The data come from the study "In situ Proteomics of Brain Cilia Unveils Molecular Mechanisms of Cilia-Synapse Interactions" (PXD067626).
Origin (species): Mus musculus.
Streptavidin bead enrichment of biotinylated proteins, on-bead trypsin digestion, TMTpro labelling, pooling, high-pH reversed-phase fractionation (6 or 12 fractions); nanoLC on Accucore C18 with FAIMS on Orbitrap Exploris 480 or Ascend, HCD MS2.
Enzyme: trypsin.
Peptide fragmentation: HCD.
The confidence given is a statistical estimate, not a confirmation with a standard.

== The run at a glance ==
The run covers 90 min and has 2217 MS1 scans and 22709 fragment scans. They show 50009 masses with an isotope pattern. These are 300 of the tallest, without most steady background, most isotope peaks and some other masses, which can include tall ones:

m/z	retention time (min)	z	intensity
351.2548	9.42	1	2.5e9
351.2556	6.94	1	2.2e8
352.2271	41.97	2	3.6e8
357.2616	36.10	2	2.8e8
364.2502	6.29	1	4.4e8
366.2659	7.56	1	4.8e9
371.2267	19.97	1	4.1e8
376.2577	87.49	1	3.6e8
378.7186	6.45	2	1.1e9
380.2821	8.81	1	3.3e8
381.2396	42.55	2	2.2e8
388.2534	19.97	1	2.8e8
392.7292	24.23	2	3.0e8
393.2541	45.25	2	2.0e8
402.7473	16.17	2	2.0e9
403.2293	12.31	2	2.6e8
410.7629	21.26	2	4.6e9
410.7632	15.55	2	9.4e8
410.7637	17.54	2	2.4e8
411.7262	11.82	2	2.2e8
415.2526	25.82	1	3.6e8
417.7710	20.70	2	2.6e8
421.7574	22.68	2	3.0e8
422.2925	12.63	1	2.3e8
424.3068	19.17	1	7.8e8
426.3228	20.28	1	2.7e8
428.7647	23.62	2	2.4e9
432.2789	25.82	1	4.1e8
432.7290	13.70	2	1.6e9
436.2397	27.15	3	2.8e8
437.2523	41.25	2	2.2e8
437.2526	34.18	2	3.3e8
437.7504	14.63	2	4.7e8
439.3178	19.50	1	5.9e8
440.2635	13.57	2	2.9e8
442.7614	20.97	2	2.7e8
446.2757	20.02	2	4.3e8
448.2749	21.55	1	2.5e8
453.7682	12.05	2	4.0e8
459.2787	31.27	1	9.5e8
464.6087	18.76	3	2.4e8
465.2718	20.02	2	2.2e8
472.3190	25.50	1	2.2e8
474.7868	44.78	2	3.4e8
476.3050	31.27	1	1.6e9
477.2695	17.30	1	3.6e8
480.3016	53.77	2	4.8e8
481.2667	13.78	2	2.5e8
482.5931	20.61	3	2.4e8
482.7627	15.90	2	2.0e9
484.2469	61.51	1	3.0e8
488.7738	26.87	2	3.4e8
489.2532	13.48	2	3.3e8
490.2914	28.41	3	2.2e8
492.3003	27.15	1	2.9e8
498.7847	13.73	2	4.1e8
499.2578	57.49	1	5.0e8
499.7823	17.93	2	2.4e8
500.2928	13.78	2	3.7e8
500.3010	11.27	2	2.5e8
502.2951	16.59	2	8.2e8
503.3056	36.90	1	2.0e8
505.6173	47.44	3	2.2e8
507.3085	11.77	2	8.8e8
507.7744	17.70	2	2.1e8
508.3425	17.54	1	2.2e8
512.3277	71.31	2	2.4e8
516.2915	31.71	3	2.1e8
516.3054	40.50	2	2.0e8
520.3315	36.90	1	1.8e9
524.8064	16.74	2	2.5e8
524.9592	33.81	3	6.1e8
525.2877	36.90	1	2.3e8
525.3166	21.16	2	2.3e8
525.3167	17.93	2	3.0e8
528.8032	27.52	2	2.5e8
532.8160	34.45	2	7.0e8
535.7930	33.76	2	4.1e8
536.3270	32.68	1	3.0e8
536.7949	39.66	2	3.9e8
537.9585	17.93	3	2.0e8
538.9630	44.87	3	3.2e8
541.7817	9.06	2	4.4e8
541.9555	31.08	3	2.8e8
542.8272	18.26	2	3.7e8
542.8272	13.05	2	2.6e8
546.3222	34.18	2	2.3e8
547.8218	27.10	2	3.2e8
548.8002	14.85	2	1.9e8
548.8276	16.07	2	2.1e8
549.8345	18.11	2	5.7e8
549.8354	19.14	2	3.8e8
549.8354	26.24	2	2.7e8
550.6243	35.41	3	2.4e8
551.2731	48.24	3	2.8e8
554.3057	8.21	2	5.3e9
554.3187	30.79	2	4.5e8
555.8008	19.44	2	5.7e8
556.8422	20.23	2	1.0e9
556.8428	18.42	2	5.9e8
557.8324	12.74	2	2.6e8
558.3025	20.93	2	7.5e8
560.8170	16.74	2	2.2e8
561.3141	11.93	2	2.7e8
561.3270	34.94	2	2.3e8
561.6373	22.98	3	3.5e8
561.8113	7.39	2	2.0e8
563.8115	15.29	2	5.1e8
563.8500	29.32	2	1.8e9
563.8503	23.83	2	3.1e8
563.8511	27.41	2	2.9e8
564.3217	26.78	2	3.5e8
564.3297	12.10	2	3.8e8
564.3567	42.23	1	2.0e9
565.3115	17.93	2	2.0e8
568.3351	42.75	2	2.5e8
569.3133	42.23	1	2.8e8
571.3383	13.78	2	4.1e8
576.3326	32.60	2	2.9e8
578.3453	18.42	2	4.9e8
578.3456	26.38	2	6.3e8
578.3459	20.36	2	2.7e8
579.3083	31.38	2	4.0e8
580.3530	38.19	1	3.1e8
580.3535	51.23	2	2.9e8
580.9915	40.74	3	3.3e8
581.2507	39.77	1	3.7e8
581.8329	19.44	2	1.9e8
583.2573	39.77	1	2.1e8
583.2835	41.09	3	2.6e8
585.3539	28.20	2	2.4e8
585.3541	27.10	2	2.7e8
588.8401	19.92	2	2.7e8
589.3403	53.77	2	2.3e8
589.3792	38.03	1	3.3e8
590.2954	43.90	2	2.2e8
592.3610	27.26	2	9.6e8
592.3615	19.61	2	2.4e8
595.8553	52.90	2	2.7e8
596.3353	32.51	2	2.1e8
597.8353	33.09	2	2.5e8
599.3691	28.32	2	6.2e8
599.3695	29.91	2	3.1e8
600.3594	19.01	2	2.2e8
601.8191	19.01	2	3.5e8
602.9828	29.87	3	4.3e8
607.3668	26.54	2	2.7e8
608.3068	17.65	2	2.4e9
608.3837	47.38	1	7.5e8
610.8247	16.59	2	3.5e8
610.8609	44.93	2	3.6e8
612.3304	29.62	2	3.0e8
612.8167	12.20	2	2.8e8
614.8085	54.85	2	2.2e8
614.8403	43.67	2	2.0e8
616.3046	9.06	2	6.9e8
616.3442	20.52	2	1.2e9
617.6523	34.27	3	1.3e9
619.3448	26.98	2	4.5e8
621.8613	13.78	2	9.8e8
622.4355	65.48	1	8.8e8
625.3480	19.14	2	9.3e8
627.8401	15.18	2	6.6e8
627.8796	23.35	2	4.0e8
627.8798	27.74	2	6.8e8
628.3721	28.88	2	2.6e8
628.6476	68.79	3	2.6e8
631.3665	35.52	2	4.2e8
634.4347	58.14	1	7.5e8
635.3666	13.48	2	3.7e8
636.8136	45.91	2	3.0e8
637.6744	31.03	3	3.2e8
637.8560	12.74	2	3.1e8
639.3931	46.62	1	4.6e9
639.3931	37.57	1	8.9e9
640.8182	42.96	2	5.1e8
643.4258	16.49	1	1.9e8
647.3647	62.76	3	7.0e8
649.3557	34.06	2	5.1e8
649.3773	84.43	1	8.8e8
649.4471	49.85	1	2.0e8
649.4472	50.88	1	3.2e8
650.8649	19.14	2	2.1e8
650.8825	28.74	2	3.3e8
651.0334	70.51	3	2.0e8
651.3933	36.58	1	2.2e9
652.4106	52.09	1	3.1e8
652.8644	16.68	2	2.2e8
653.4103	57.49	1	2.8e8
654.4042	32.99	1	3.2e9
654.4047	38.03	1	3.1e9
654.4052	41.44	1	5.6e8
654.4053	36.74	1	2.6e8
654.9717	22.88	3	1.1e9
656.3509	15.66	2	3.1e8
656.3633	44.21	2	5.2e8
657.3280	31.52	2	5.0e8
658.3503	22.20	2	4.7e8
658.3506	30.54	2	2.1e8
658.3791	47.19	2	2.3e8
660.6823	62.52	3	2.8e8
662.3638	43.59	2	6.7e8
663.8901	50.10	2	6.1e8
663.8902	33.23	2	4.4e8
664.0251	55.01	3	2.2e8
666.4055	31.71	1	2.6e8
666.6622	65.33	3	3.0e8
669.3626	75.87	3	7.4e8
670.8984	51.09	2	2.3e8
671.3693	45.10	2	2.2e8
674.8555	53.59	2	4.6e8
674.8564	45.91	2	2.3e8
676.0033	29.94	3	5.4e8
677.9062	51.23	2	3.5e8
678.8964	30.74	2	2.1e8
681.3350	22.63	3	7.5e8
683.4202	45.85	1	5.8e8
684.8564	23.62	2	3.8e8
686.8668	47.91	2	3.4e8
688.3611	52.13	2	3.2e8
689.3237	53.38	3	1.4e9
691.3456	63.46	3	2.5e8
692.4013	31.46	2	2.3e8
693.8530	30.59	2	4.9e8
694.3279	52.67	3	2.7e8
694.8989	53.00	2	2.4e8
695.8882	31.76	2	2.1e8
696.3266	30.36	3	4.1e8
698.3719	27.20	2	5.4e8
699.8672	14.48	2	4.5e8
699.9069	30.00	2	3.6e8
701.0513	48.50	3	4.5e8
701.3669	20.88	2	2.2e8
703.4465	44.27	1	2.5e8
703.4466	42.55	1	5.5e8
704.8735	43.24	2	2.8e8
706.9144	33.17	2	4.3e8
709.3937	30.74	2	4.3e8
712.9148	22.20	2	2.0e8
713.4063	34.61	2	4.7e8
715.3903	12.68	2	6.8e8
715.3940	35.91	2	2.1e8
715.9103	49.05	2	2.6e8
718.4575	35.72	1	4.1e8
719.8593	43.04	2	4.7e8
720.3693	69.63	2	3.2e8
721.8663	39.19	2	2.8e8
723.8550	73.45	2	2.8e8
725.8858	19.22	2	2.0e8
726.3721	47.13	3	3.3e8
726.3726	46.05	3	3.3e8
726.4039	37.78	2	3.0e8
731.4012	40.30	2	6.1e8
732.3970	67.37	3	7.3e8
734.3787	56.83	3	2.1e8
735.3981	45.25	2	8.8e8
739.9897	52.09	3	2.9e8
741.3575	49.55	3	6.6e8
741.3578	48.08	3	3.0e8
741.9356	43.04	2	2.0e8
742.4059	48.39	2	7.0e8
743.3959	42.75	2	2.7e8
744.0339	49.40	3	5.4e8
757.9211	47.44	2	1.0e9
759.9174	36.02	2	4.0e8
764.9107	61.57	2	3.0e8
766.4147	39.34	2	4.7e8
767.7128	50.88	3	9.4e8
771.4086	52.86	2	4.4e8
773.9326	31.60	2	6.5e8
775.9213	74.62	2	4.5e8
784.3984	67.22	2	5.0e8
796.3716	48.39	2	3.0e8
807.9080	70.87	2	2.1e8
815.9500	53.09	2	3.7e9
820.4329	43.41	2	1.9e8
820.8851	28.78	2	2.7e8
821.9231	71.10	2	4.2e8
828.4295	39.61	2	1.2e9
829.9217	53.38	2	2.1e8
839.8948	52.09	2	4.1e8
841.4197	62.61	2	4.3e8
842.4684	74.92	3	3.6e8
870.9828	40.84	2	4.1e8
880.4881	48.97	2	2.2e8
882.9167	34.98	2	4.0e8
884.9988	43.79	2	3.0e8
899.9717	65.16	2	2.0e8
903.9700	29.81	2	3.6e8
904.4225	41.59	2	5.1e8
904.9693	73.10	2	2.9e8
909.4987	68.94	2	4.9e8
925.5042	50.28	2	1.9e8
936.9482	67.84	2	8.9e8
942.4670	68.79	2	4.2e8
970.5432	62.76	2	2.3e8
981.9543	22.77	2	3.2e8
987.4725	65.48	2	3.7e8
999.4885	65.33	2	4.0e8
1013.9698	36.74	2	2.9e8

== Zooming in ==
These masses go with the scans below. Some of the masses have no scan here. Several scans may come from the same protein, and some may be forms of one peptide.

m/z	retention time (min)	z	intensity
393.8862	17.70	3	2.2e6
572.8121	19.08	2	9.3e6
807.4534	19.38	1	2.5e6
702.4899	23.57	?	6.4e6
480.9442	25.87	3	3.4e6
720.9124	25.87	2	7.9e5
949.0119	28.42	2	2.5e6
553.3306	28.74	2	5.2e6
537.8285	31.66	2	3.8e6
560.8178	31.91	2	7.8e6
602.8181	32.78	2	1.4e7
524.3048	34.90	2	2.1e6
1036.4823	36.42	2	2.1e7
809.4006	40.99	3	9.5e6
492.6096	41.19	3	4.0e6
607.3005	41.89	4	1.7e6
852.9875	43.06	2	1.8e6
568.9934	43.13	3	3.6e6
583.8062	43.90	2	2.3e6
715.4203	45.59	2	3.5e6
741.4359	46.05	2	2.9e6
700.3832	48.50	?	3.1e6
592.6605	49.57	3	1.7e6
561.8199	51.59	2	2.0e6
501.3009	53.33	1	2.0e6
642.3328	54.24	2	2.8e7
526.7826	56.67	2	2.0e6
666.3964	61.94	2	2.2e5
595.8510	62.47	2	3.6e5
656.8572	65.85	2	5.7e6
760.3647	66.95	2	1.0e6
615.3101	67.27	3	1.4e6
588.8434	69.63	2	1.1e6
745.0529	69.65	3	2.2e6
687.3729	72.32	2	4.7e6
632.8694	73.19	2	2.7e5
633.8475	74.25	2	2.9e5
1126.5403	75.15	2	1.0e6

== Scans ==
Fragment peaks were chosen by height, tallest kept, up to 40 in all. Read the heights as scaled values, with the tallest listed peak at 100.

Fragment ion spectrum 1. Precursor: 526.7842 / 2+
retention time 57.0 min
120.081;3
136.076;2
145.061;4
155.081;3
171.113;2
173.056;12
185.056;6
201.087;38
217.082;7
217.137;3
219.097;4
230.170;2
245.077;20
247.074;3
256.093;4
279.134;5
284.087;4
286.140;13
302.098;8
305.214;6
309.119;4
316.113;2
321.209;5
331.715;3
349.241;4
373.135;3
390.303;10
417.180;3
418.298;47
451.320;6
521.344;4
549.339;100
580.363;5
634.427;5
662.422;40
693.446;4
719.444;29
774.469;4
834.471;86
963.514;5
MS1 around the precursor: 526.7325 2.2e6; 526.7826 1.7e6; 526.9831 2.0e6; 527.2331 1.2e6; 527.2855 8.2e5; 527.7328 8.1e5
ID: [TMTpro]-IMLGDEA
Estimated probability: 99%
Peak assignments:
mz,ion
549.339,b(2)
834.471,b(5)
418.298,b(1)
662.422,b(3)
201.087,y(2)-H2O
719.444,b(4)
245.077,int(DE)
286.140,int(LGD)
173.056,int(GD)
390.303,a(1)
302.098,int(GDE)
217.082,int(DE-CO)
305.214,cleaved tag
634.427,a(3)
963.514,b(6)
219.097,y(2)
145.061,int(GD-CO)
284.087,int(GDE-H2O)
521.344,a(2)
373.135,y(4)-H2O
417.180,int(MLGD)
171.113,int(LG)
316.113,y(3)-H2O

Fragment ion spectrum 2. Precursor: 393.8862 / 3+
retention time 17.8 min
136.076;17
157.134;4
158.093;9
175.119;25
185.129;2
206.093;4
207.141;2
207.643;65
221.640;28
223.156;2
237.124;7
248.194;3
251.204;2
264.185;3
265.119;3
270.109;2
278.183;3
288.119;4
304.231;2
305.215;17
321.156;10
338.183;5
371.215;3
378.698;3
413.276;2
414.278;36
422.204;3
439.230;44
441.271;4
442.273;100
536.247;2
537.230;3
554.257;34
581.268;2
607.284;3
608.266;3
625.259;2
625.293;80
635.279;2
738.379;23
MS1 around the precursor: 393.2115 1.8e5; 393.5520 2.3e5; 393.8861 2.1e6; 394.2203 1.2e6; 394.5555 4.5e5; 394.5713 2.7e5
ID: [TMTpro]-HIADTYR
Estimated probability: 99%
Peak assignments:
mz,ion
442.273,b(1)
625.293,y(5)
439.230,y(3)
414.278,a(1)
554.257,y(4)
221.640,b(1)^2
175.119,y(1)
738.379,y(6)
136.076,imm(Y)
305.215,cleaved tag
321.156,y(2)-NH3
158.093,y(1)-NH3
237.124,int(TY-CO)
338.183,y(2)
288.119,int(ADT)
157.134,int(IA-CO)
607.284,y(5)-H2O
422.204,y(3)-NH3
371.215,b(4)^2
278.183,b(2)^2
265.119,int(TY)
537.230,y(4)-NH3
608.266,y(5)-NH3
536.247,y(4)-H2O
270.109,int(ADT-H2O)
185.129,int(IA)

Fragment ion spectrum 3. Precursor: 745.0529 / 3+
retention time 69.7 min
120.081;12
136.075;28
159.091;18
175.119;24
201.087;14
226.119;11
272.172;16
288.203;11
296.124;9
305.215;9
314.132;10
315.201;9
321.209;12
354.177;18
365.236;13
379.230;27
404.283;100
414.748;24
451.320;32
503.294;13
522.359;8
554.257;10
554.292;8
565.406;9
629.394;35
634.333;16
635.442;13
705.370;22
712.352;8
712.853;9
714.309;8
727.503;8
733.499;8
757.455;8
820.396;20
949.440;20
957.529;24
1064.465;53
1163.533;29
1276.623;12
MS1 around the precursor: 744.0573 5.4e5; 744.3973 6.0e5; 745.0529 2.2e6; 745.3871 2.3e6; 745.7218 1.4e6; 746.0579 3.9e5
ID: [TMTpro]-VPQQAELVDEDAMSQIR
Estimated probability: 99%
Peak assignments:
mz,ion
404.283,b(1)
1064.465,y(9)
629.394,b(3)
1163.533,y(10)
957.529,b(6)
175.119,y(1)
705.370,y(6)
949.440,y(8)
820.396,y(7)
354.177,int(PQQ)
634.333,y(5)
201.087,int(AE)
503.294,y(4)
1276.623,y(11)
288.203,y(2)
226.119,int(PQ)
554.257,int(PQQAE)
305.215,cleaved tag
757.455,b(4)

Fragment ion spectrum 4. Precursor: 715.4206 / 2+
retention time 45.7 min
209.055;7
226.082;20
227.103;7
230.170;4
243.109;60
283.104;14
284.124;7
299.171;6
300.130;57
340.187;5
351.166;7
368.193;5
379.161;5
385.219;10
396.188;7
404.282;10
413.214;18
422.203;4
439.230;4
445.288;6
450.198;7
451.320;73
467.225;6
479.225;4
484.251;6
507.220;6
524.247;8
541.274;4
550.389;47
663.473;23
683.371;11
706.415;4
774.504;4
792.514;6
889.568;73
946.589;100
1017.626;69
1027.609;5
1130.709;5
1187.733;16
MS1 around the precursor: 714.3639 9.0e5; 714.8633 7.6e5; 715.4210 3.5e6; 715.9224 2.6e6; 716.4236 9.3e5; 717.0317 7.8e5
ID: NQGLAGPELVK[TMTpro]
Estimated probability: 99%
Peak assignments:
mz,ion
946.589,y(6)
451.320,y(1)
889.568,y(5)
1017.626,y(7)
243.109,b(2)
300.130,b(3)
550.389,y(2)
663.473,y(3)
226.082,b(2)-NH3
413.214,b(4)
1187.733,y(9)
283.104,b(3)-NH3
385.219,a(4)
524.247,b(6)-NH3
284.124,int(GPE)
227.103,int(PE)
396.188,b(4)-NH3
445.288,y(5)^2
467.225,b(5)-NH3
792.514,y(4)
484.251,b(5)
299.171,int(QGL)
340.187,int(PEL)
1130.709,y(8)
706.415,parent-H2O^2
774.504,y(4)-H2O
541.274,b(6)

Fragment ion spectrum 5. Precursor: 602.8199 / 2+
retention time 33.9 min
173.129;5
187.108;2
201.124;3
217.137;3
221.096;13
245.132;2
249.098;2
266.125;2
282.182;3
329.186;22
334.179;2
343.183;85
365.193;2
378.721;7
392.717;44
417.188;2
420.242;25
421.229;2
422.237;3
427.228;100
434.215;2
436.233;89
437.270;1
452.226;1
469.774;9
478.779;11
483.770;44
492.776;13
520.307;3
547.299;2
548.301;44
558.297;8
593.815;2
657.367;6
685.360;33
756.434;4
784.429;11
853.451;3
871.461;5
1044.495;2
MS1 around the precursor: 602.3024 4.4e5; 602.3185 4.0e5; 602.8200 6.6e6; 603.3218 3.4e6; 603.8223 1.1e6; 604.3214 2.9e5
ID: [TMTpro]-DQHVSIMA
Estimated probability: 99%
Peak assignments:
mz,ion
427.228,b(5)-H2O^2
436.233,b(5)^2
548.301,b(2)
483.770,b(6)-H2O^2
392.717,b(4)^2
685.360,b(3)
420.242,b(1)
221.096,y(2)
492.776,b(6)^2
784.429,b(4)
558.297,b(7)^2
657.367,a(3)
173.129,int(SI-CO)
871.461,b(5)
756.434,a(4)
201.124,int(SI)
853.451,b(5)-H2O
217.137,int(IM-CO)
520.307,a(2)
593.815,parent-H2O^2
334.179,y(3)
266.125,int(QH)
365.193,int(QHV)
187.108,int(VS)
245.132,int(IM)
452.226,int(QHVS)

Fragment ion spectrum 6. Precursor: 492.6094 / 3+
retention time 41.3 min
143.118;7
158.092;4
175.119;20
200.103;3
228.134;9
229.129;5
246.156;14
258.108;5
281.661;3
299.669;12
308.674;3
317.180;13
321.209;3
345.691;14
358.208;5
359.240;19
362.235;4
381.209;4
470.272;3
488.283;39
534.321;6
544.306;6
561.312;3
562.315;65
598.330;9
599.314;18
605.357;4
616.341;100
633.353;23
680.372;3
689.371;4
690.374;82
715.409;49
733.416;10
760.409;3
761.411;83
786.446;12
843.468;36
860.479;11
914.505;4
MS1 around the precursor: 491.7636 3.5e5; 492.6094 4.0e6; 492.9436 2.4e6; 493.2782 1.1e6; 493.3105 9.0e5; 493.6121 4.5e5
ID: [TMTpro]-GEAAGAVQELAR
Estimated probability: 99%
Peak assignments:
mz,ion
616.341,y(5)
761.411,b(6)
690.374,b(5)
562.315,b(3)
715.409,y(6)
488.283,y(4)
843.468,y(8)
633.353,b(4)
175.119,y(1)
359.240,y(3)
599.314,y(5)-NH3
246.156,y(2)
299.669,y(5)-H2O^2
786.446,y(7)
860.479,b(7)
733.416,a(6)
228.134,int(VQ)
598.330,y(5)-H2O
544.306,b(3)-H2O
534.321,a(3)
258.108,int(QE)
229.129,y(2)-NH3
358.208,y(6)^2
914.505,y(9)
362.235,b(1)
158.092,y(1)-NH3
605.357,a(4)
200.103,int(AAG)
308.674,y(5)^2
470.272,y(4)-H2O

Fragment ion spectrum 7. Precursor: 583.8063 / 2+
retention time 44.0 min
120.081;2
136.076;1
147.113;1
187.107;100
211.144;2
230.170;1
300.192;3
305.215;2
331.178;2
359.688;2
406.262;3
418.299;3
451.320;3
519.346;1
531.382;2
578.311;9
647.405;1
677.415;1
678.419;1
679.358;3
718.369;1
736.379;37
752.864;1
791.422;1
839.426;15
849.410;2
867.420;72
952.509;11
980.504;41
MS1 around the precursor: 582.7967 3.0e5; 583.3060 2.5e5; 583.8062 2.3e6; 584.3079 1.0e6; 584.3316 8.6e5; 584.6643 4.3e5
ID: [TMTpro]-TGDTGMLPA
Estimated probability: 99%
Peak assignments:
mz,ion
187.107,y(2)
867.420,b(6)
980.504,b(7)
736.379,b(5)
839.426,a(6)
952.509,a(7)
578.311,b(3)
300.192,y(3)
679.358,b(4)
406.262,b(1)
211.144,int(LP)
849.410,b(6)-H2O
305.215,cleaved tag
718.369,b(5)-H2O

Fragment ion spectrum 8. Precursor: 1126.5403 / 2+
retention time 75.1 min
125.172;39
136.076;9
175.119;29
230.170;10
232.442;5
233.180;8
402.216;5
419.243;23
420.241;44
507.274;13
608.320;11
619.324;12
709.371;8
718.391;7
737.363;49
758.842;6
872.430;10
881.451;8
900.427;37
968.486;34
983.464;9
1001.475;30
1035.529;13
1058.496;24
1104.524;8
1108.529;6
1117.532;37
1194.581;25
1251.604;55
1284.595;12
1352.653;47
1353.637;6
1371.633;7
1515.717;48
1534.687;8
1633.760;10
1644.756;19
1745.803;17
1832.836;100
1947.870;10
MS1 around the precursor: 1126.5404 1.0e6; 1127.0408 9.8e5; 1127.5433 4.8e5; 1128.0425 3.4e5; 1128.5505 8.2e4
ID: [TMTpro]-DSTEYTGPESYVAEMIR
Estimated probability: 99%
Peak assignments:
mz,ion
1832.836,y(16)
1251.604,y(11)
737.363,b(4)
1515.717,y(13)
1352.653,y(12)
420.241,b(1)
900.427,b(5)
1117.532,parent-H2O^2
968.486,y(8)
1001.475,b(6)
175.119,y(1)
1194.581,y(10)
1058.496,b(7)
419.243,y(3)
1644.756,y(14)
1745.803,y(15)
507.274,b(2)
1284.595,b(9)
619.324,y(5)
608.320,b(3)
1633.760,b(12)
872.430,a(5)
983.464,b(6)-H2O
136.076,imm(Y)
709.371,a(4)
881.451,y(7)
1534.687,b(11)
1371.633,b(10)
718.391,y(6)
402.216,y(3)-NH3

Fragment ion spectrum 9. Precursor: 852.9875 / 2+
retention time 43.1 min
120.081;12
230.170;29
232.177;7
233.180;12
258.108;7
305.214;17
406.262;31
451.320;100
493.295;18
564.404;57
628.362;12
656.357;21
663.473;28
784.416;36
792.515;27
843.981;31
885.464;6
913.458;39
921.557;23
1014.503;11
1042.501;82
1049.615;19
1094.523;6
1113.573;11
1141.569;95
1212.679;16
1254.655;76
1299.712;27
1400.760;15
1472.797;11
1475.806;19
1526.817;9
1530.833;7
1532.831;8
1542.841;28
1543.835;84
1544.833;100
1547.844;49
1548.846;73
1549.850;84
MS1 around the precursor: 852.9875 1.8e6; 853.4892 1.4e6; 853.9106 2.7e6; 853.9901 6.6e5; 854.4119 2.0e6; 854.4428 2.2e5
ID: [TMTpro]-TSYQEEVIK[TMTpro]
Estimated probability: 99%
Peak assignments:
mz,ion
451.320,y(1)
1141.569,b(7)
1042.501,b(6)
1254.655,b(8)
564.404,y(2)
913.458,b(5)
784.416,b(4)
406.262,b(1)
843.981,parent-H2O^2
663.473,y(3)
1299.712,y(8)
792.515,y(4)
921.557,y(5)
656.357,b(3)
1049.615,y(6)
493.295,b(2)
305.214,cleaved tag
1212.679,y(7)
628.362,a(3)
1113.573,a(7)
1014.503,a(6)
258.108,int(QE)
885.464,a(5)

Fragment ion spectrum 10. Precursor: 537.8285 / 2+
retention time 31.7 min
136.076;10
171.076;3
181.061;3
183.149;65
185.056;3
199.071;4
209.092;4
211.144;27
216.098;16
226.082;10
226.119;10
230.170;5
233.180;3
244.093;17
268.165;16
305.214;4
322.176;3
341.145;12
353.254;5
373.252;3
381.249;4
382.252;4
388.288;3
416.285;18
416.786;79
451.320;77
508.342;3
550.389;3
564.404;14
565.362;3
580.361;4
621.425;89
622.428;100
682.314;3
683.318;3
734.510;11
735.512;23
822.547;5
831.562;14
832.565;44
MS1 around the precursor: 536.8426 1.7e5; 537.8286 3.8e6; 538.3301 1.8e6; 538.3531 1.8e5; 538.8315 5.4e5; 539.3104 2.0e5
ID: NEPIGLK[TMTpro]
Estimated probability: 99%
Peak assignments:
mz,ion
621.425,y(3)
451.320,y(1)
416.285,y(5)^2
244.093,b(2)
216.098,a(2)
268.165,int(PIG)
564.404,y(2)
831.562,y(5)
341.145,b(3)
734.510,y(4)
226.082,b(2)-H2O
305.214,cleaved tag
381.249,int(PIGL)

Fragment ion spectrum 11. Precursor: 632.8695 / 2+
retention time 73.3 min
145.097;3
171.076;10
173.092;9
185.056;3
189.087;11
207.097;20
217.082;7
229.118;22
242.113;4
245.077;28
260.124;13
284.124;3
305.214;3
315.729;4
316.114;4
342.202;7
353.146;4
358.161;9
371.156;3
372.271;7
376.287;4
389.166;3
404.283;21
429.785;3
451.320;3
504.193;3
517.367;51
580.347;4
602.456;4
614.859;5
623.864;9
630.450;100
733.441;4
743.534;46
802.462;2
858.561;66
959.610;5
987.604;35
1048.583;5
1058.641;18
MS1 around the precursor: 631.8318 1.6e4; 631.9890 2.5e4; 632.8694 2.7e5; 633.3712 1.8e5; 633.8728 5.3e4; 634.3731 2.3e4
ID: [TMTpro]-VLILDEATS
Estimated probability: 95%
Peak assignments:
mz,ion
630.450,b(3)
858.561,b(5)
517.367,b(2)
743.534,b(4)
987.604,b(6)
245.077,int(DE)
229.118,int(LD)
404.283,b(1)
207.097,y(2)
1058.641,b(7)
260.124,y(3)-H2O
189.087,y(2)-H2O
358.161,int(LDE)
173.092,int(AT)
623.864,parent-H2O^2
217.082,int(DE-CO)
342.202,int(ILD)
959.610,a(6)
602.456,a(3)
376.287,a(1)
316.114,int(DEA)
145.097,int(AT-CO)
504.193,y(5)-H2O
389.166,y(4)-H2O
305.214,cleaved tag

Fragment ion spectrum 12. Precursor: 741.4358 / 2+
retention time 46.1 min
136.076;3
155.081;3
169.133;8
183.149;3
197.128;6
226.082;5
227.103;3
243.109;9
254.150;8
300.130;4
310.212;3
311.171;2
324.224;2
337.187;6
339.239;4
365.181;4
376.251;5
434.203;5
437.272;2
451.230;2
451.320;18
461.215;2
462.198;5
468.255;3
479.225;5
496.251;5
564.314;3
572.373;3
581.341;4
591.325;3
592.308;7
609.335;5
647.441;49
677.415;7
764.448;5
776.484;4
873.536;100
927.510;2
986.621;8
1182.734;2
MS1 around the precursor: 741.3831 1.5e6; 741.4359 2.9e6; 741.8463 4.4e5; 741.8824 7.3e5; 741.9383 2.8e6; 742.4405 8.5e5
ID: NQGPVIPEPVK[TMTpro]
Estimated probability: 99%
Peak assignments:
mz,ion
873.536,y(5)
647.441,y(3)
451.320,y(1)
243.109,b(2)
169.133,int(PV-CO)
986.621,y(6)
254.150,int(GPV)
592.308,b(6)-NH3
197.128,int(PV)
226.082,b(2)-NH3
479.225,b(5)-NH3
609.335,b(6)
496.251,b(5)
300.130,b(3)
776.484,y(4)
581.341,a(6)
155.081,int(GP)
227.103,int(PE)
591.325,b(6)-H2O
310.212,int(PVI)
468.255,a(5)
437.272,y(5)^2
1182.734,y(8)

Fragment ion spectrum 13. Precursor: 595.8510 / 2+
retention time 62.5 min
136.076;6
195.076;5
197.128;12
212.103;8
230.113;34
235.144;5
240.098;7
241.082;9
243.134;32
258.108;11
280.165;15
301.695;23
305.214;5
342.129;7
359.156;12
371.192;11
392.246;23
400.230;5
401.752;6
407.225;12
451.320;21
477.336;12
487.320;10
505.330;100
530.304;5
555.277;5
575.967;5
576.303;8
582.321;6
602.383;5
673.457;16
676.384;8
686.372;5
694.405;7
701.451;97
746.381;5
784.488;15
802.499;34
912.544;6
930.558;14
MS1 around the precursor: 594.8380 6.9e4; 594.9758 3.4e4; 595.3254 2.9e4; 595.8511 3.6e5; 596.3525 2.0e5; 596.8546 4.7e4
ID: [TMTpro]-SIPVTQEL
Estimated probability: 99%
Peak assignments:
mz,ion
505.330,b(2)
701.451,b(4)
802.499,b(5)
230.113,int(TQ)
243.134,y(2)-H2O
392.246,b(1)
673.457,a(4)
784.488,b(5)-H2O
930.558,b(6)
359.156,int(TQE)
197.128,int(PV)
477.336,a(2)
258.108,int(QE)
371.192,y(3)-H2O
487.320,b(2)-H2O
212.103,int(TQ-H2O)
240.098,int(QE-H2O)
912.544,b(6)-H2O
555.277,int(PVTQE)
686.372,y(6)
602.383,b(3)
305.214,cleaved tag

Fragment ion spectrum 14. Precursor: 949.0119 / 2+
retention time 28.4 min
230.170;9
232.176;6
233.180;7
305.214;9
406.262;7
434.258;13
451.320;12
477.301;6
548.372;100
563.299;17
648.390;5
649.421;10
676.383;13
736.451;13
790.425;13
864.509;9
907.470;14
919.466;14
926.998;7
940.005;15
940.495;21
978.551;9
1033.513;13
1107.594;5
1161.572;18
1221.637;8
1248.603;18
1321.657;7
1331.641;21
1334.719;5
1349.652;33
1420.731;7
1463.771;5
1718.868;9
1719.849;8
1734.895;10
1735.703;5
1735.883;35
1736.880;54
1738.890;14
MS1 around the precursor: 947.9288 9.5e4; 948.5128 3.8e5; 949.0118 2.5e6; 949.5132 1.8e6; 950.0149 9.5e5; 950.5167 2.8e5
ID: [TMTpro]-EELNENQSTPK[TMTpro]
Estimated probability: 99%
Peak assignments:
mz,ion
548.372,y(2)
1349.652,b(9)
940.495,parent-NH3^2
1331.641,b(9)-H2O
1248.603,b(8)
1161.572,b(7)
563.299,b(2)
940.005,parent-H2O^2
919.466,b(5)
790.425,b(4)
1033.513,b(6)
434.258,b(1)
676.383,b(3)
736.451,y(4)
451.320,y(1)
649.421,y(3)
978.551,y(6)
305.214,cleaved tag
864.509,y(5)
1221.637,y(8)
1321.657,a(9)
406.262,a(1)
1334.719,y(9)
1463.771,y(10)
648.390,a(3)
1107.594,y(7)

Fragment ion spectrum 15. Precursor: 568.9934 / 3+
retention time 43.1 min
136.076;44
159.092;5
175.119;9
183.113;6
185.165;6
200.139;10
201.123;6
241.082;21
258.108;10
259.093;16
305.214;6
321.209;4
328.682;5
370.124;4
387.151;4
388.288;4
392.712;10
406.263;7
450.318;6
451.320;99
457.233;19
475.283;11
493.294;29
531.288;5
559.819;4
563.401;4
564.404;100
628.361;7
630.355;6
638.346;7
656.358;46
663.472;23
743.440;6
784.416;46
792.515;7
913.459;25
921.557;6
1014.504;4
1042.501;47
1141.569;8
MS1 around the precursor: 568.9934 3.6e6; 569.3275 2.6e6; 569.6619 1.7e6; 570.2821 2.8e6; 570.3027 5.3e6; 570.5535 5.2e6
Same neutral mass as scan 9, at another charge and at about the same time. Recurring here: that scan's b(5), b(6), b(7), y(1), y(2), y(3), y(4) and y(5).
ID: [TMTpro]-TSYQEEVIK[TMTpro]
Estimated probability: 99%
Peak assignments:
mz,ion
564.404,y(2)
451.320,y(1)
1042.501,b(6)
784.416,b(4)
656.358,b(3)
136.076,imm(Y)
493.294,b(2)
913.459,b(5)
663.472,y(3)
241.082,int(EE-H2O)
259.093,int(EE)
475.283,b(2)-H2O
258.108,int(QE)
1141.569,b(7)
628.361,a(3)
406.263,b(1)
638.346,b(3)-H2O
792.515,y(4)
305.214,cleaved tag
921.557,y(5)
387.151,int(QEE)
1014.504,a(6)

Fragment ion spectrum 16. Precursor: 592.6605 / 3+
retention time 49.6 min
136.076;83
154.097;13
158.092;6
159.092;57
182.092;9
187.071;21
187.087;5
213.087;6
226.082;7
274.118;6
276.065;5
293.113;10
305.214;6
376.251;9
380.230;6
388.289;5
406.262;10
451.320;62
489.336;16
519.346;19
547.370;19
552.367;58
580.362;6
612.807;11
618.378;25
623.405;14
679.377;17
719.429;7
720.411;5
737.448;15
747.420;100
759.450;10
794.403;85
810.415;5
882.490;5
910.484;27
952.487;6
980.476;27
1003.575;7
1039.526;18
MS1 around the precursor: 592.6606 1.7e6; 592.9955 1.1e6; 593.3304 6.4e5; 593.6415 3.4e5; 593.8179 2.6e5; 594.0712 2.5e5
ID: [TMTpro]-ALEEYENATK[TMTpro]
Estimated probability: 99%
Peak assignments:
mz,ion
747.420,b(4)
136.076,imm(Y)
451.320,y(1)
552.367,y(2)
910.484,b(5)
618.378,b(3)
1039.526,b(6)
489.336,b(2)
737.448,y(4)
623.405,y(3)
293.113,int(EY)
376.251,b(1)
719.429,a(4)
305.214,cleaved tag
882.490,a(5)

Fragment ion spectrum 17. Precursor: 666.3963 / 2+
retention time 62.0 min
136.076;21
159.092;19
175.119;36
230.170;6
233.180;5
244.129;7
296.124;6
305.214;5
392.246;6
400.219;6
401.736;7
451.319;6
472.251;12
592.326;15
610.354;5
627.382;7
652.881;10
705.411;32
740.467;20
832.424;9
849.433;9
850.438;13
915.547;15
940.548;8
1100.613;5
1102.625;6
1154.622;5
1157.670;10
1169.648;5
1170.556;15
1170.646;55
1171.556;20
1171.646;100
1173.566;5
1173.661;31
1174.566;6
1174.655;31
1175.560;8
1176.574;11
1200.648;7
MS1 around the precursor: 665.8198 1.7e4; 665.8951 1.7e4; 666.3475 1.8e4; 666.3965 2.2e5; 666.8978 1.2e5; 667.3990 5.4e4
ID: [TMTpro]-SAELPILER
Estimated probability: 99%
Peak assignments:
mz,ion
175.119,y(1)
705.411,b(4)
740.467,y(6)
915.547,b(6)
592.326,b(3)
1157.670,b(8)
940.548,y(8)
627.382,y(5)
400.219,y(3)-NH3
392.246,b(1)
305.214,cleaved tag
610.354,y(5)-NH3

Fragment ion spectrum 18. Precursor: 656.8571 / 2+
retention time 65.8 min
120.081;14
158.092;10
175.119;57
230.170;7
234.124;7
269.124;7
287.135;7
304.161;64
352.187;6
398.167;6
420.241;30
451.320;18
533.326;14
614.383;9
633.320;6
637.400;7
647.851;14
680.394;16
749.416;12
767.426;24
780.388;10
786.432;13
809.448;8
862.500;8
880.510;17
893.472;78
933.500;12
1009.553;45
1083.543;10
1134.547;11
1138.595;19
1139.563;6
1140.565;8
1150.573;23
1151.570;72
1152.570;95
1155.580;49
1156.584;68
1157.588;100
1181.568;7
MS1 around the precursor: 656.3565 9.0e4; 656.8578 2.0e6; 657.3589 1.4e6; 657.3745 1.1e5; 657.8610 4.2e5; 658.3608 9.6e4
ID: [TMTpro]-DIFSLEER
Estimated probability: 99%
Peak assignments:
mz,ion
893.472,y(7)
304.161,y(2)
175.119,y(1)
1009.553,b(6)
420.241,b(1)
767.426,b(4)
1138.595,b(7)
880.510,b(5)
680.394,b(3)
120.081,imm(F)
647.851,parent-H2O^2
533.326,b(2)
749.416,b(4)-H2O
158.092,y(1)-NH3
780.388,y(6)
862.500,b(5)-H2O
287.135,y(2)-NH3
633.320,y(5)

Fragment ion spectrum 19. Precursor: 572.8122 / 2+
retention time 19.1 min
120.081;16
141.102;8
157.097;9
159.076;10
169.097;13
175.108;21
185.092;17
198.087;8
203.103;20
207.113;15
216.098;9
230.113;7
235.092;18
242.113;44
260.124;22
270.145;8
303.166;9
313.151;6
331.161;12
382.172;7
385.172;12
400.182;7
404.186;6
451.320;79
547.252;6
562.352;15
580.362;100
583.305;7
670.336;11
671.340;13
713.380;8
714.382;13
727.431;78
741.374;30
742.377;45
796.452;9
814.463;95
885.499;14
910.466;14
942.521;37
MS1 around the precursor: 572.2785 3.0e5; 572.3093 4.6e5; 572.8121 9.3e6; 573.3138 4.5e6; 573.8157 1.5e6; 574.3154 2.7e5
ID: TTGASFEK[TMTpro]
Estimated probability: 99%
Peak assignments:
mz,ion
580.362,y(2)
814.463,y(4)
451.320,y(1)
727.431,y(3)
242.113,b(3)-H2O
942.521,y(6)
260.124,b(3)
175.108,a(2)
203.103,b(2)
185.092,b(2)-H2O
120.081,imm(F)
562.352,y(2)-H2O
885.499,y(5)
331.161,b(4)
159.076,int(TG)
303.166,a(4)
216.098,int(GAS)
796.452,y(4)-H2O
198.087,int(GAS-H2O)
400.182,b(5)-H2O
230.113,int(TGA)
547.252,b(6)-H2O
313.151,b(4)-H2O

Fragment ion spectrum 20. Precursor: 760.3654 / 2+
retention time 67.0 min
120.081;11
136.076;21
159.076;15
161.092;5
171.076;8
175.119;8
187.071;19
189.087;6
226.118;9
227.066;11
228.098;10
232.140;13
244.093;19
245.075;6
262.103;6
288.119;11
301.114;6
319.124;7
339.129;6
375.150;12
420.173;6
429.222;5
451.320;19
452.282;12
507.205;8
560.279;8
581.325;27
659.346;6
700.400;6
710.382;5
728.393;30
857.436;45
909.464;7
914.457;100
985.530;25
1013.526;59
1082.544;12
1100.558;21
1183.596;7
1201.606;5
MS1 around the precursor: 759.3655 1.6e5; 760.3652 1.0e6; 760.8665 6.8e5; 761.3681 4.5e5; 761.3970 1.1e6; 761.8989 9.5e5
ID: [TMTpro]-FEFEGVSTGEN
Estimated probability: 99%
Peak assignments:
mz,ion
914.457,b(5)
1013.526,b(6)
857.436,b(4)
728.393,b(3)
581.325,b(2)
985.530,a(6)
1100.558,b(7)
244.093,y(2)-H2O
187.071,int(EG)
159.076,int(TG)
375.150,int(STGE)
452.282,b(1)
1082.544,b(7)-H2O
120.081,imm(F)
288.119,int(TGE)
171.076,int(ST-H2O)
507.205,y(5)
1183.596,b(8)-H2O
319.124,y(3)
420.173,y(4)
301.114,y(3)-H2O
262.103,y(2)
189.087,int(ST)
700.400,a(3)
245.075,y(2)-NH3
161.092,int(ST-CO)
710.382,b(3)-H2O
1201.606,b(8)

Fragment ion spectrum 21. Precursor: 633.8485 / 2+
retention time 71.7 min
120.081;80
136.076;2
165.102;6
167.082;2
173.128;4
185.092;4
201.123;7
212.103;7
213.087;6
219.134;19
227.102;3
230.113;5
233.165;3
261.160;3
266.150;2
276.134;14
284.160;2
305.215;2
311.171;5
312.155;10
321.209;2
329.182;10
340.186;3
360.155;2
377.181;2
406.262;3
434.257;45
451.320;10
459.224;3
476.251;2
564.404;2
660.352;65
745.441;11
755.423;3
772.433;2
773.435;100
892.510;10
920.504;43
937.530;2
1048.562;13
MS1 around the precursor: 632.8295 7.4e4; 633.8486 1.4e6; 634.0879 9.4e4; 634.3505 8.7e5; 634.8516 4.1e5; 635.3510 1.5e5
ID: [TMTpro]-EPELFQTV
Estimated probability: 98%
Peak assignments:
mz,ion
773.435,b(4)
120.081,imm(F)
660.352,b(3)
434.257,b(1)
920.504,b(5)
219.134,y(2)
276.134,int(FQ)
1048.562,b(6)
745.441,a(4)
892.510,a(5)
329.182,y(3)-H2O
212.103,int(QT-H2O)
201.123,y(2)-H2O
230.113,int(QT)
755.423,b(4)-H2O
233.165,int(LF-CO)
227.102,int(PE)
340.186,int(PEL)
261.160,int(LF)
406.262,a(1)
305.215,cleaved tag
377.181,int(FQT)
476.251,y(4)-H2O

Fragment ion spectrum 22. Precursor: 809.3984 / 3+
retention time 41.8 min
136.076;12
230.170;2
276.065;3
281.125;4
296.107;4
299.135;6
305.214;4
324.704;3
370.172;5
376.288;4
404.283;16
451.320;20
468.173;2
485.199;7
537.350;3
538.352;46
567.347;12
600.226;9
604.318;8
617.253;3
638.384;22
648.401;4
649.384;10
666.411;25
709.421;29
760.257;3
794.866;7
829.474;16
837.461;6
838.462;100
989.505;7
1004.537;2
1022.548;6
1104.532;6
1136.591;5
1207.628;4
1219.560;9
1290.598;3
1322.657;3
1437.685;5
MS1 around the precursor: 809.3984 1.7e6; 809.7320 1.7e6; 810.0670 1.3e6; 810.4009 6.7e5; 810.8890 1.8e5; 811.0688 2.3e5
ID: [TMTpro]-VYAAEPSNADDC[Carbamidomethyl]YQSK[TMTpro]
Estimated probability: 99%
Peak assignments:
mz,ion
838.462,b(5)
538.352,y(2)
709.421,b(4)
666.411,y(3)
638.384,b(3)
451.320,y(1)
829.474,y(4)
404.283,b(1)
136.076,imm(Y)
567.347,b(2)
649.384,y(3)-NH3
1219.560,y(7)
600.226,int(PSNADD)
485.199,int(PSNAD)
989.505,y(5)
794.866,y(11)^2
1104.532,y(6)
299.135,int(PSN)
1022.548,b(7)
1136.591,b(8)
370.172,int(PSNA)
1437.685,b(11)
376.288,a(1)
648.401,y(3)-H2O
1207.628,b(9)
305.214,cleaved tag
281.125,int(PSN-H2O)
1322.657,b(10)
1290.598,y(8)
324.704,y(3)-H2O^2
276.065,int(DC[Carbamidomethyl])
1004.537,b(7)-H2O

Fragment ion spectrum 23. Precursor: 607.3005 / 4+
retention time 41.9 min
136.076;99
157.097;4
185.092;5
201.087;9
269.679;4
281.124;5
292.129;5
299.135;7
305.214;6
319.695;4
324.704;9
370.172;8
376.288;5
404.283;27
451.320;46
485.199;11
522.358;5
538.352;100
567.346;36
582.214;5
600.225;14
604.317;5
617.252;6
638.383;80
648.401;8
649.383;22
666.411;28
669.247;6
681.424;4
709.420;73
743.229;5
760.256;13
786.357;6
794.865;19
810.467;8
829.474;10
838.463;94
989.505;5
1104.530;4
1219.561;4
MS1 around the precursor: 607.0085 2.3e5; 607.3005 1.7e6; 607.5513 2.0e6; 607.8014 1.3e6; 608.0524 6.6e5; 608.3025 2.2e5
Same neutral mass as scan 22, in a different charge state and at about the same time. Recurring here: that scan's y(1), y(2), y(3), y(4), y(5), y(6), y(7) and y(11)^2.
ID: [TMTpro]-VYAAEPSNADDC[Carbamidomethyl]YQSK[TMTpro]
Estimated probability: 99%
Peak assignments:
mz,ion
538.352,y(2)
136.076,imm(Y)
838.463,b(5)
638.383,b(3)
709.420,b(4)
451.320,y(1)
567.346,b(2)
666.411,y(3)
404.283,b(1)
649.383,y(3)-NH3
794.865,y(11)^2
600.225,int(PSNADD)
485.199,int(PSNAD)
829.474,y(4)
201.087,int(AE)
324.704,y(3)-H2O^2
810.467,a(5)
648.401,y(3)-H2O
370.172,int(PSNA)
299.135,int(PSN)
786.357,y(11)-NH3^2
305.214,cleaved tag
376.288,a(1)
989.505,y(5)
281.124,int(PSN-H2O)
185.092,int(PS)
292.129,int(YQ)
269.679,y(2)^2
1219.561,y(7)
1104.530,y(6)
681.424,a(4)
157.097,int(PS-CO)

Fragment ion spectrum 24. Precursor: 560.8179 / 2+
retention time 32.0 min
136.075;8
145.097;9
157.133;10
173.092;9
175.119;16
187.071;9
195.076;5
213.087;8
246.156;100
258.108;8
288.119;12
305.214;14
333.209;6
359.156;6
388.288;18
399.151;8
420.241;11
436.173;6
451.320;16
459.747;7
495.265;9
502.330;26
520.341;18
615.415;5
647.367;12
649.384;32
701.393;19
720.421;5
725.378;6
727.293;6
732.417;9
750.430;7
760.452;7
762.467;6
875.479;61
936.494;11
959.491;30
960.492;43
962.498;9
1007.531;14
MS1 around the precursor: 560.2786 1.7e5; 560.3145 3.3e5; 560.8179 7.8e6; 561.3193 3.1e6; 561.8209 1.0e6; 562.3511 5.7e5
ID: [TMTpro]-DLNIDAR
Estimated probability: 95%
Peak assignments:
mz,ion
246.156,y(2)
875.479,b(5)
701.393,y(6)
175.119,y(1)
305.214,cleaved tag
647.367,b(3)
420.241,b(1)
760.452,b(4)

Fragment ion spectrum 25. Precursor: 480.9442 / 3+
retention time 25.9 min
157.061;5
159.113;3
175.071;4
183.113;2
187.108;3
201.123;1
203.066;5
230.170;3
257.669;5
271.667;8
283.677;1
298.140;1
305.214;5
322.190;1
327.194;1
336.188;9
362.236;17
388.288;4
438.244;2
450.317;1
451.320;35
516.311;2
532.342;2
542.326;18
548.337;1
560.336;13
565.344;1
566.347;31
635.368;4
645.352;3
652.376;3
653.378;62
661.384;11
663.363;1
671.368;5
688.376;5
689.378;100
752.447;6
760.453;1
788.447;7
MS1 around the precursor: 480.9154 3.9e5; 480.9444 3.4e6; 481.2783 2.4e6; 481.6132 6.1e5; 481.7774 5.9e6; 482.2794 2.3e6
ID: [TMTpro]-GPTEVSDK[TMTpro]
Estimated probability: 99%
Peak assignments:
mz,ion
689.378,b(4)
653.378,y(3)
451.320,y(1)
566.347,y(2)
542.326,b(3)-H2O
362.236,b(1)
560.336,b(3)
661.384,a(4)
788.447,b(5)
752.447,y(4)
203.066,int(SD)
671.368,b(4)-H2O
305.214,cleaved tag
635.368,y(3)-H2O
175.071,int(SD-CO)
187.108,int(VS)
159.113,int(VS-CO)
532.342,a(3)
760.453,a(5)
327.194,y(3)^2
283.677,y(2)^2
548.337,y(2)-H2O

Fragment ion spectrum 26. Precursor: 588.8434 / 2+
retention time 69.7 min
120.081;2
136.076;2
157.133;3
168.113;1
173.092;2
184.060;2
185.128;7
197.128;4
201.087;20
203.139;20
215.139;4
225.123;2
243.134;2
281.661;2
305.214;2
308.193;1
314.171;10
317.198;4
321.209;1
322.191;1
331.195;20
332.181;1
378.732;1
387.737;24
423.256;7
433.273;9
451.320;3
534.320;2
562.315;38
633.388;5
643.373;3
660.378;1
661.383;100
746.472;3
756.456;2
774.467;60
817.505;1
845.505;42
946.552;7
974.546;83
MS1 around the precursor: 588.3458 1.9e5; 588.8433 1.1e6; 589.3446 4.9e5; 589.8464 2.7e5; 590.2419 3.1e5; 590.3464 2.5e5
ID: [TMTpro]-QEVLAELA
Estimated probability: 99%
Peak assignments:
mz,ion
661.383,b(3)
974.546,b(6)
774.467,b(4)
845.505,b(5)
562.315,b(2)
203.139,y(2)
201.087,int(AE)
314.171,y(3)-H2O
433.273,b(1)
185.128,y(2)-H2O
946.552,a(6)
633.388,a(3)
215.139,int(EL-CO)
643.373,b(3)-H2O
746.472,a(4)
225.123,int(EL-H2O)
173.092,int(AE-CO)
243.134,int(EL)
756.456,b(4)-H2O
534.320,a(2)
305.214,cleaved tag
332.181,y(3)
817.505,a(5)

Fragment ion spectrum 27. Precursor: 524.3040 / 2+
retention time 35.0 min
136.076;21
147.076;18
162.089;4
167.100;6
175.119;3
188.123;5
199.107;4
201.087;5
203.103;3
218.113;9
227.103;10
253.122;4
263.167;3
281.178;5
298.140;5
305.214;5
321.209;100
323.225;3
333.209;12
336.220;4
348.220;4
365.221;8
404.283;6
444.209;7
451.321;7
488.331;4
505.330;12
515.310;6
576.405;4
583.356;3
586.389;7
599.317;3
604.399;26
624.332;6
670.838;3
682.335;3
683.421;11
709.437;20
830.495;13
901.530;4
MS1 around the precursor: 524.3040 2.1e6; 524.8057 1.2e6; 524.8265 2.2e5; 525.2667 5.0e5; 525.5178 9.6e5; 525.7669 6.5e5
ID: [TMTpro]-VTVPEAQ
Estimated probability: 95%
Peak assignments:
mz,ion
604.399,b(3)
147.076,y(1)
830.495,b(5)
505.330,b(2)
218.113,y(2)
444.209,y(4)
586.389,b(3)-H2O
404.283,b(1)
298.140,int(PEA)
201.087,y(2)-NH3
305.214,cleaved tag
576.405,a(3)
901.530,b(6)

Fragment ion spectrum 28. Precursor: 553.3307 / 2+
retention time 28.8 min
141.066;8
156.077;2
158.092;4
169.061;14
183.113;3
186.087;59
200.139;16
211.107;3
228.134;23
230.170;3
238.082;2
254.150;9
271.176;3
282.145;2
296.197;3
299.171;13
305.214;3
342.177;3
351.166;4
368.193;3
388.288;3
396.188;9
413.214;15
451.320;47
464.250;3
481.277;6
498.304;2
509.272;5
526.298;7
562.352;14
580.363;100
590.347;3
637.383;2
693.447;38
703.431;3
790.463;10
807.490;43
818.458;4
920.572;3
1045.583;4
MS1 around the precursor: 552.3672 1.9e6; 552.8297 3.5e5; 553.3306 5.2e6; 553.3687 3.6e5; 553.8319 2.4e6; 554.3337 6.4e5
ID: ANINIEK[TMTpro]
Estimated probability: 99%
Peak assignments:
mz,ion
580.363,y(2)
186.087,b(2)
451.320,y(1)
807.490,y(4)
693.447,y(3)
228.134,int(NI)
200.139,int(NI-CO)
413.214,b(4)
562.352,y(2)-H2O
169.061,b(2)-NH3
299.171,b(3)
790.463,y(4)-NH3
396.188,b(4)-NH3
526.298,b(5)
509.272,b(5)-NH3
158.092,a(2)
920.572,y(5)
305.214,cleaved tag
271.176,a(3)
342.177,int(NIN)
282.145,b(3)-NH3
498.304,a(5)

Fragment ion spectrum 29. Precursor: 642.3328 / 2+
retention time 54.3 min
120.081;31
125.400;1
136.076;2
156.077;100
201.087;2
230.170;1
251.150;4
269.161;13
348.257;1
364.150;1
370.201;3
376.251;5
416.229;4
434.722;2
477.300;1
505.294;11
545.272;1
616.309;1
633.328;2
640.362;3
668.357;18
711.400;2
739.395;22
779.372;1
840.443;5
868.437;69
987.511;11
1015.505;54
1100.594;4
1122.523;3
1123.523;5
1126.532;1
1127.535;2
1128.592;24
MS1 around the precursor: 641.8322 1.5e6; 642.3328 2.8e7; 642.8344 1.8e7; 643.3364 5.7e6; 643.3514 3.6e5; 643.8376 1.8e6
ID: [TMTpro]-AEYAEFLH
Estimated probability: 99%
Peak assignments:
mz,ion
156.077,y(1)
868.437,b(5)
1015.505,b(6)
120.081,imm(F)
1128.592,b(7)
739.395,b(4)
668.357,b(3)
269.161,y(2)
987.511,a(6)
505.294,b(2)
840.443,a(5)
376.251,b(1)
1100.594,a(7)
416.229,y(3)
251.150,y(2)-H2O
640.362,a(3)
201.087,int(AE)
633.328,parent-H2O^2
136.076,imm(Y)
711.400,a(4)
779.372,y(6)
545.272,y(4)
348.257,a(1)
616.309,y(5)
364.150,int(EYA)
477.300,a(2)

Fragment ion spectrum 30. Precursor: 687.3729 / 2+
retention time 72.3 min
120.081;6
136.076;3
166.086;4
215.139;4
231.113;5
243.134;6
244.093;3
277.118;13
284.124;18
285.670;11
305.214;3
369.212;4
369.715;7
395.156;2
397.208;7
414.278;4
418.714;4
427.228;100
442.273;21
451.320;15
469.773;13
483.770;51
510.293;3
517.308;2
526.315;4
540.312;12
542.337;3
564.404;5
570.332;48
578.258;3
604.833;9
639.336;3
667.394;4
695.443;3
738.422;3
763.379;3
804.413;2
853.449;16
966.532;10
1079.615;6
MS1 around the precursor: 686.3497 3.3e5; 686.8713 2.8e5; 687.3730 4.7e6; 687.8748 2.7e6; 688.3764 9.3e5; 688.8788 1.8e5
ID: [TMTpro]-HQPADLLEF
Estimated probability: 99%
Peak assignments:
mz,ion
427.228,b(5)^2
483.770,b(6)^2
570.332,b(2)
442.273,b(1)
284.124,int(PAD)
853.449,b(5)
277.118,y(2)-H2O
540.312,b(7)^2
966.532,b(6)
604.833,b(8)^2
369.715,b(4)^2
397.208,int(PADL)
120.081,imm(F)
243.134,int(LE)
1079.615,b(7)
166.086,y(1)
215.139,int(LE-CO)
414.278,a(1)
418.714,b(5)-NH3^2
738.422,b(4)
542.337,a(2)
639.336,int(PADLLE)
510.293,int(PADLL)
305.214,cleaved tag
804.413,y(7)

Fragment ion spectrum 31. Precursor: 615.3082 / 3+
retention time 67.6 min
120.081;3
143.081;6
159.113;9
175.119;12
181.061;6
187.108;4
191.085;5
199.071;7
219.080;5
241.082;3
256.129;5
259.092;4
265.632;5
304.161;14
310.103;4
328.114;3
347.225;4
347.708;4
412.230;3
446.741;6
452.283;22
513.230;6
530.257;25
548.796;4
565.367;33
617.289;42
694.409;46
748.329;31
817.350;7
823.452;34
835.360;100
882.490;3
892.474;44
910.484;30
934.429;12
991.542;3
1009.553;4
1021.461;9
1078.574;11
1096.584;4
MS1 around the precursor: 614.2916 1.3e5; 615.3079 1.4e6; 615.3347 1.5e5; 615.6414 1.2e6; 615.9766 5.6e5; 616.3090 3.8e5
ID: [TMTpro]-FLEESVSMSPEER
Estimated probability: 99%
Peak assignments:
mz,ion
835.360,y(7)
694.409,b(3)
892.474,b(5)-H2O
617.289,y(5)
823.452,b(4)
565.367,b(2)
748.329,y(6)
910.484,b(5)
530.257,y(4)
452.283,b(1)
304.161,y(2)
175.119,y(1)
934.429,y(8)
1078.574,b(7)-H2O
1021.461,y(9)
159.113,int(SV-CO)
817.350,y(7)-H2O
513.230,y(4)-NH3
265.632,y(4)^2
191.085,int(SM-CO)
219.080,int(SM)
187.108,int(SV)
1009.553,b(6)
1096.584,b(7)
259.092,int(EE)
241.082,int(EE-H2O)
991.542,b(6)-H2O
882.490,a(5)
120.081,imm(F)

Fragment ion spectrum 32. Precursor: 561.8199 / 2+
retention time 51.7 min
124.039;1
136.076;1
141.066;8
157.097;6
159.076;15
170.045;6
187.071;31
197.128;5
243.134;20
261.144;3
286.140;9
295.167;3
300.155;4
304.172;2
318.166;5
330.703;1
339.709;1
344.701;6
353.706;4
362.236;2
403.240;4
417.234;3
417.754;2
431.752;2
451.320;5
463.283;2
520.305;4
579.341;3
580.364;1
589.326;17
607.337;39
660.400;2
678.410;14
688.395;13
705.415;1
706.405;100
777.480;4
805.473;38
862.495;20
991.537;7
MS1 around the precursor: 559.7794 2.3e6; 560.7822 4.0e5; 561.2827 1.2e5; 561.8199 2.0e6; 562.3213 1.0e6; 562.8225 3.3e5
ID: [TMTpro]-GTGSVVGEL
Estimated probability: 99%
Peak assignments:
mz,ion
706.405,b(5)
607.337,b(4)
805.473,b(6)
187.071,int(GE)
243.134,y(2)-H2O
862.495,b(7)
589.326,b(4)-H2O
159.076,int(TG)
678.410,a(5)
688.395,b(5)-H2O
286.140,int(VGE)
141.066,int(TG-H2O)
991.537,b(8)
157.097,int(VG)
318.166,y(3)
300.155,y(3)-H2O
520.305,b(3)
777.480,a(6)
579.341,a(4)
417.234,y(4)
261.144,y(2)
362.236,b(1)
463.283,b(2)

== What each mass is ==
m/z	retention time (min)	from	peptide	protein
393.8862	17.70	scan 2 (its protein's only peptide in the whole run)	[TMTpro]-HIADTYR	Hsdl1 (rests on one peptide)
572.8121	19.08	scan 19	TTGASFEK[TMTpro]	Scamp1
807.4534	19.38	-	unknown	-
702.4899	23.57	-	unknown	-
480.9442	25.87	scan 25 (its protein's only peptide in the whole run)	[TMTpro]-GPTEVSDK[TMTpro]	UPF0729 protein C18orf32 homolog (Q91WE4) (rests on one peptide)
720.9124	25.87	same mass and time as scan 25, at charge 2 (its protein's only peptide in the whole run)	[TMTpro]-GPTEVSDK[TMTpro]	UPF0729 protein C18orf32 homolog (Q91WE4) (rests on one peptide)
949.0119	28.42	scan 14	[TMTpro]-EELNENQSTPK[TMTpro]	Taok1
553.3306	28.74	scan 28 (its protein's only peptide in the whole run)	ANINIEK[TMTpro]	Rab10 (rests on one peptide)
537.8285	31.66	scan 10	NEPIGLK[TMTpro]	Katnb1
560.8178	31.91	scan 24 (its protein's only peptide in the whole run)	[TMTpro]-DLNIDAR	Wdr81 (rests on one peptide)
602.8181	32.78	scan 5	[TMTpro]-DQHVSIMA	Map6
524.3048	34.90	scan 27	[TMTpro]-VTVPEAQ	Slc24a2
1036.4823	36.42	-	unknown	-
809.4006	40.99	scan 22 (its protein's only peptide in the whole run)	[TMTpro]-VYAAEPSNADDC[Carbamidomethyl]YQSK[TMTpro]	Srr (rests on one peptide)
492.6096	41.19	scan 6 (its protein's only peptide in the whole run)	[TMTpro]-GEAAGAVQELAR	Pcsk1n (rests on one peptide)
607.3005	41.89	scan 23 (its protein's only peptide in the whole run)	[TMTpro]-VYAAEPSNADDC[Carbamidomethyl]YQSK[TMTpro]	Srr (rests on one peptide)
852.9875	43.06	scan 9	[TMTpro]-TSYQEEVIK[TMTpro]	Adcy9
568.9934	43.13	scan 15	[TMTpro]-TSYQEEVIK[TMTpro]	Adcy9
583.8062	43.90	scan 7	[TMTpro]-TGDTGMLPA	Lasp1
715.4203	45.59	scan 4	NQGLAGPELVK[TMTpro]	Map6
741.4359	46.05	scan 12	NQGPVIPEPVK[TMTpro]	Map6
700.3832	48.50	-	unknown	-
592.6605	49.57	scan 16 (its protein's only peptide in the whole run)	[TMTpro]-ALEEYENATK[TMTpro]	Ift56 (rests on one peptide)
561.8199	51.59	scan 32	[TMTpro]-GTGSVVGEL	Slc25a12
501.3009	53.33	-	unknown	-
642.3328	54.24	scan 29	[TMTpro]-AEYAEFLH	Dnm3
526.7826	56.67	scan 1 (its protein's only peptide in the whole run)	[TMTpro]-IMLGDEA	Nup85 (rests on one peptide)
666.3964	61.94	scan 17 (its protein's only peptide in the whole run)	[TMTpro]-SAELPILER	Tars2 (rests on one peptide)
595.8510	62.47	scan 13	[TMTpro]-SIPVTQEL	Itpr1
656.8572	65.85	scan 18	[TMTpro]-DIFSLEER	Slc24a2
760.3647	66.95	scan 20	[TMTpro]-FEFEGVSTGEN	Itpr1
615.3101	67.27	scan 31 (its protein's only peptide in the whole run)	[TMTpro]-FLEESVSMSPEER	Uchl3 (or a close relative) (rests on one peptide)
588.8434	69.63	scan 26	[TMTpro]-QEVLAELA	Gpt
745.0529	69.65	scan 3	[TMTpro]-VPQQAELVDEDAMSQIR	Katnb1
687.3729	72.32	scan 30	[TMTpro]-HQPADLLEF	Prkar2b
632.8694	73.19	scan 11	[TMTpro]-VLILDEATS	Abcb8 (or a close relative)
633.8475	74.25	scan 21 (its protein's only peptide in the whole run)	[TMTpro]-EPELFQTV	Ehd1 (rests on one peptide)
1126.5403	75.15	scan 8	[TMTpro]-DSTEYTGPESYVAEMIR	Itpr1

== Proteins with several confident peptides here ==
- Scans 3 and 10: 2 peptides of Katanin p80 WD40 repeat-containing subunit B1 (Katnb1, Q8BG40). These scans cover residues 463-469 and 479-495 of its 658 residues.
- Scans 4, 5 and 12: 3 peptides of Microtubule-associated protein 6 (Map6, Q7TSJ2). These scans cover residues 740-747, 762-772 and 797-807 of its 906 residues.
- Scans 8, 13 and 20: 3 peptides of Inositol 1,4,5-trisphosphate-gated calcium channel ITPR1 (Itpr1, P11881). These scans cover residues 644-651, 675-685 and 2651-2667 of its 2749 residues.
- Scans 18 and 27: 2 peptides of Sodium/potassium/calcium exchanger 2 (Slc24a2, Q8BUN9). These scans cover residues 124-131 and 303-309 of its 666 residues.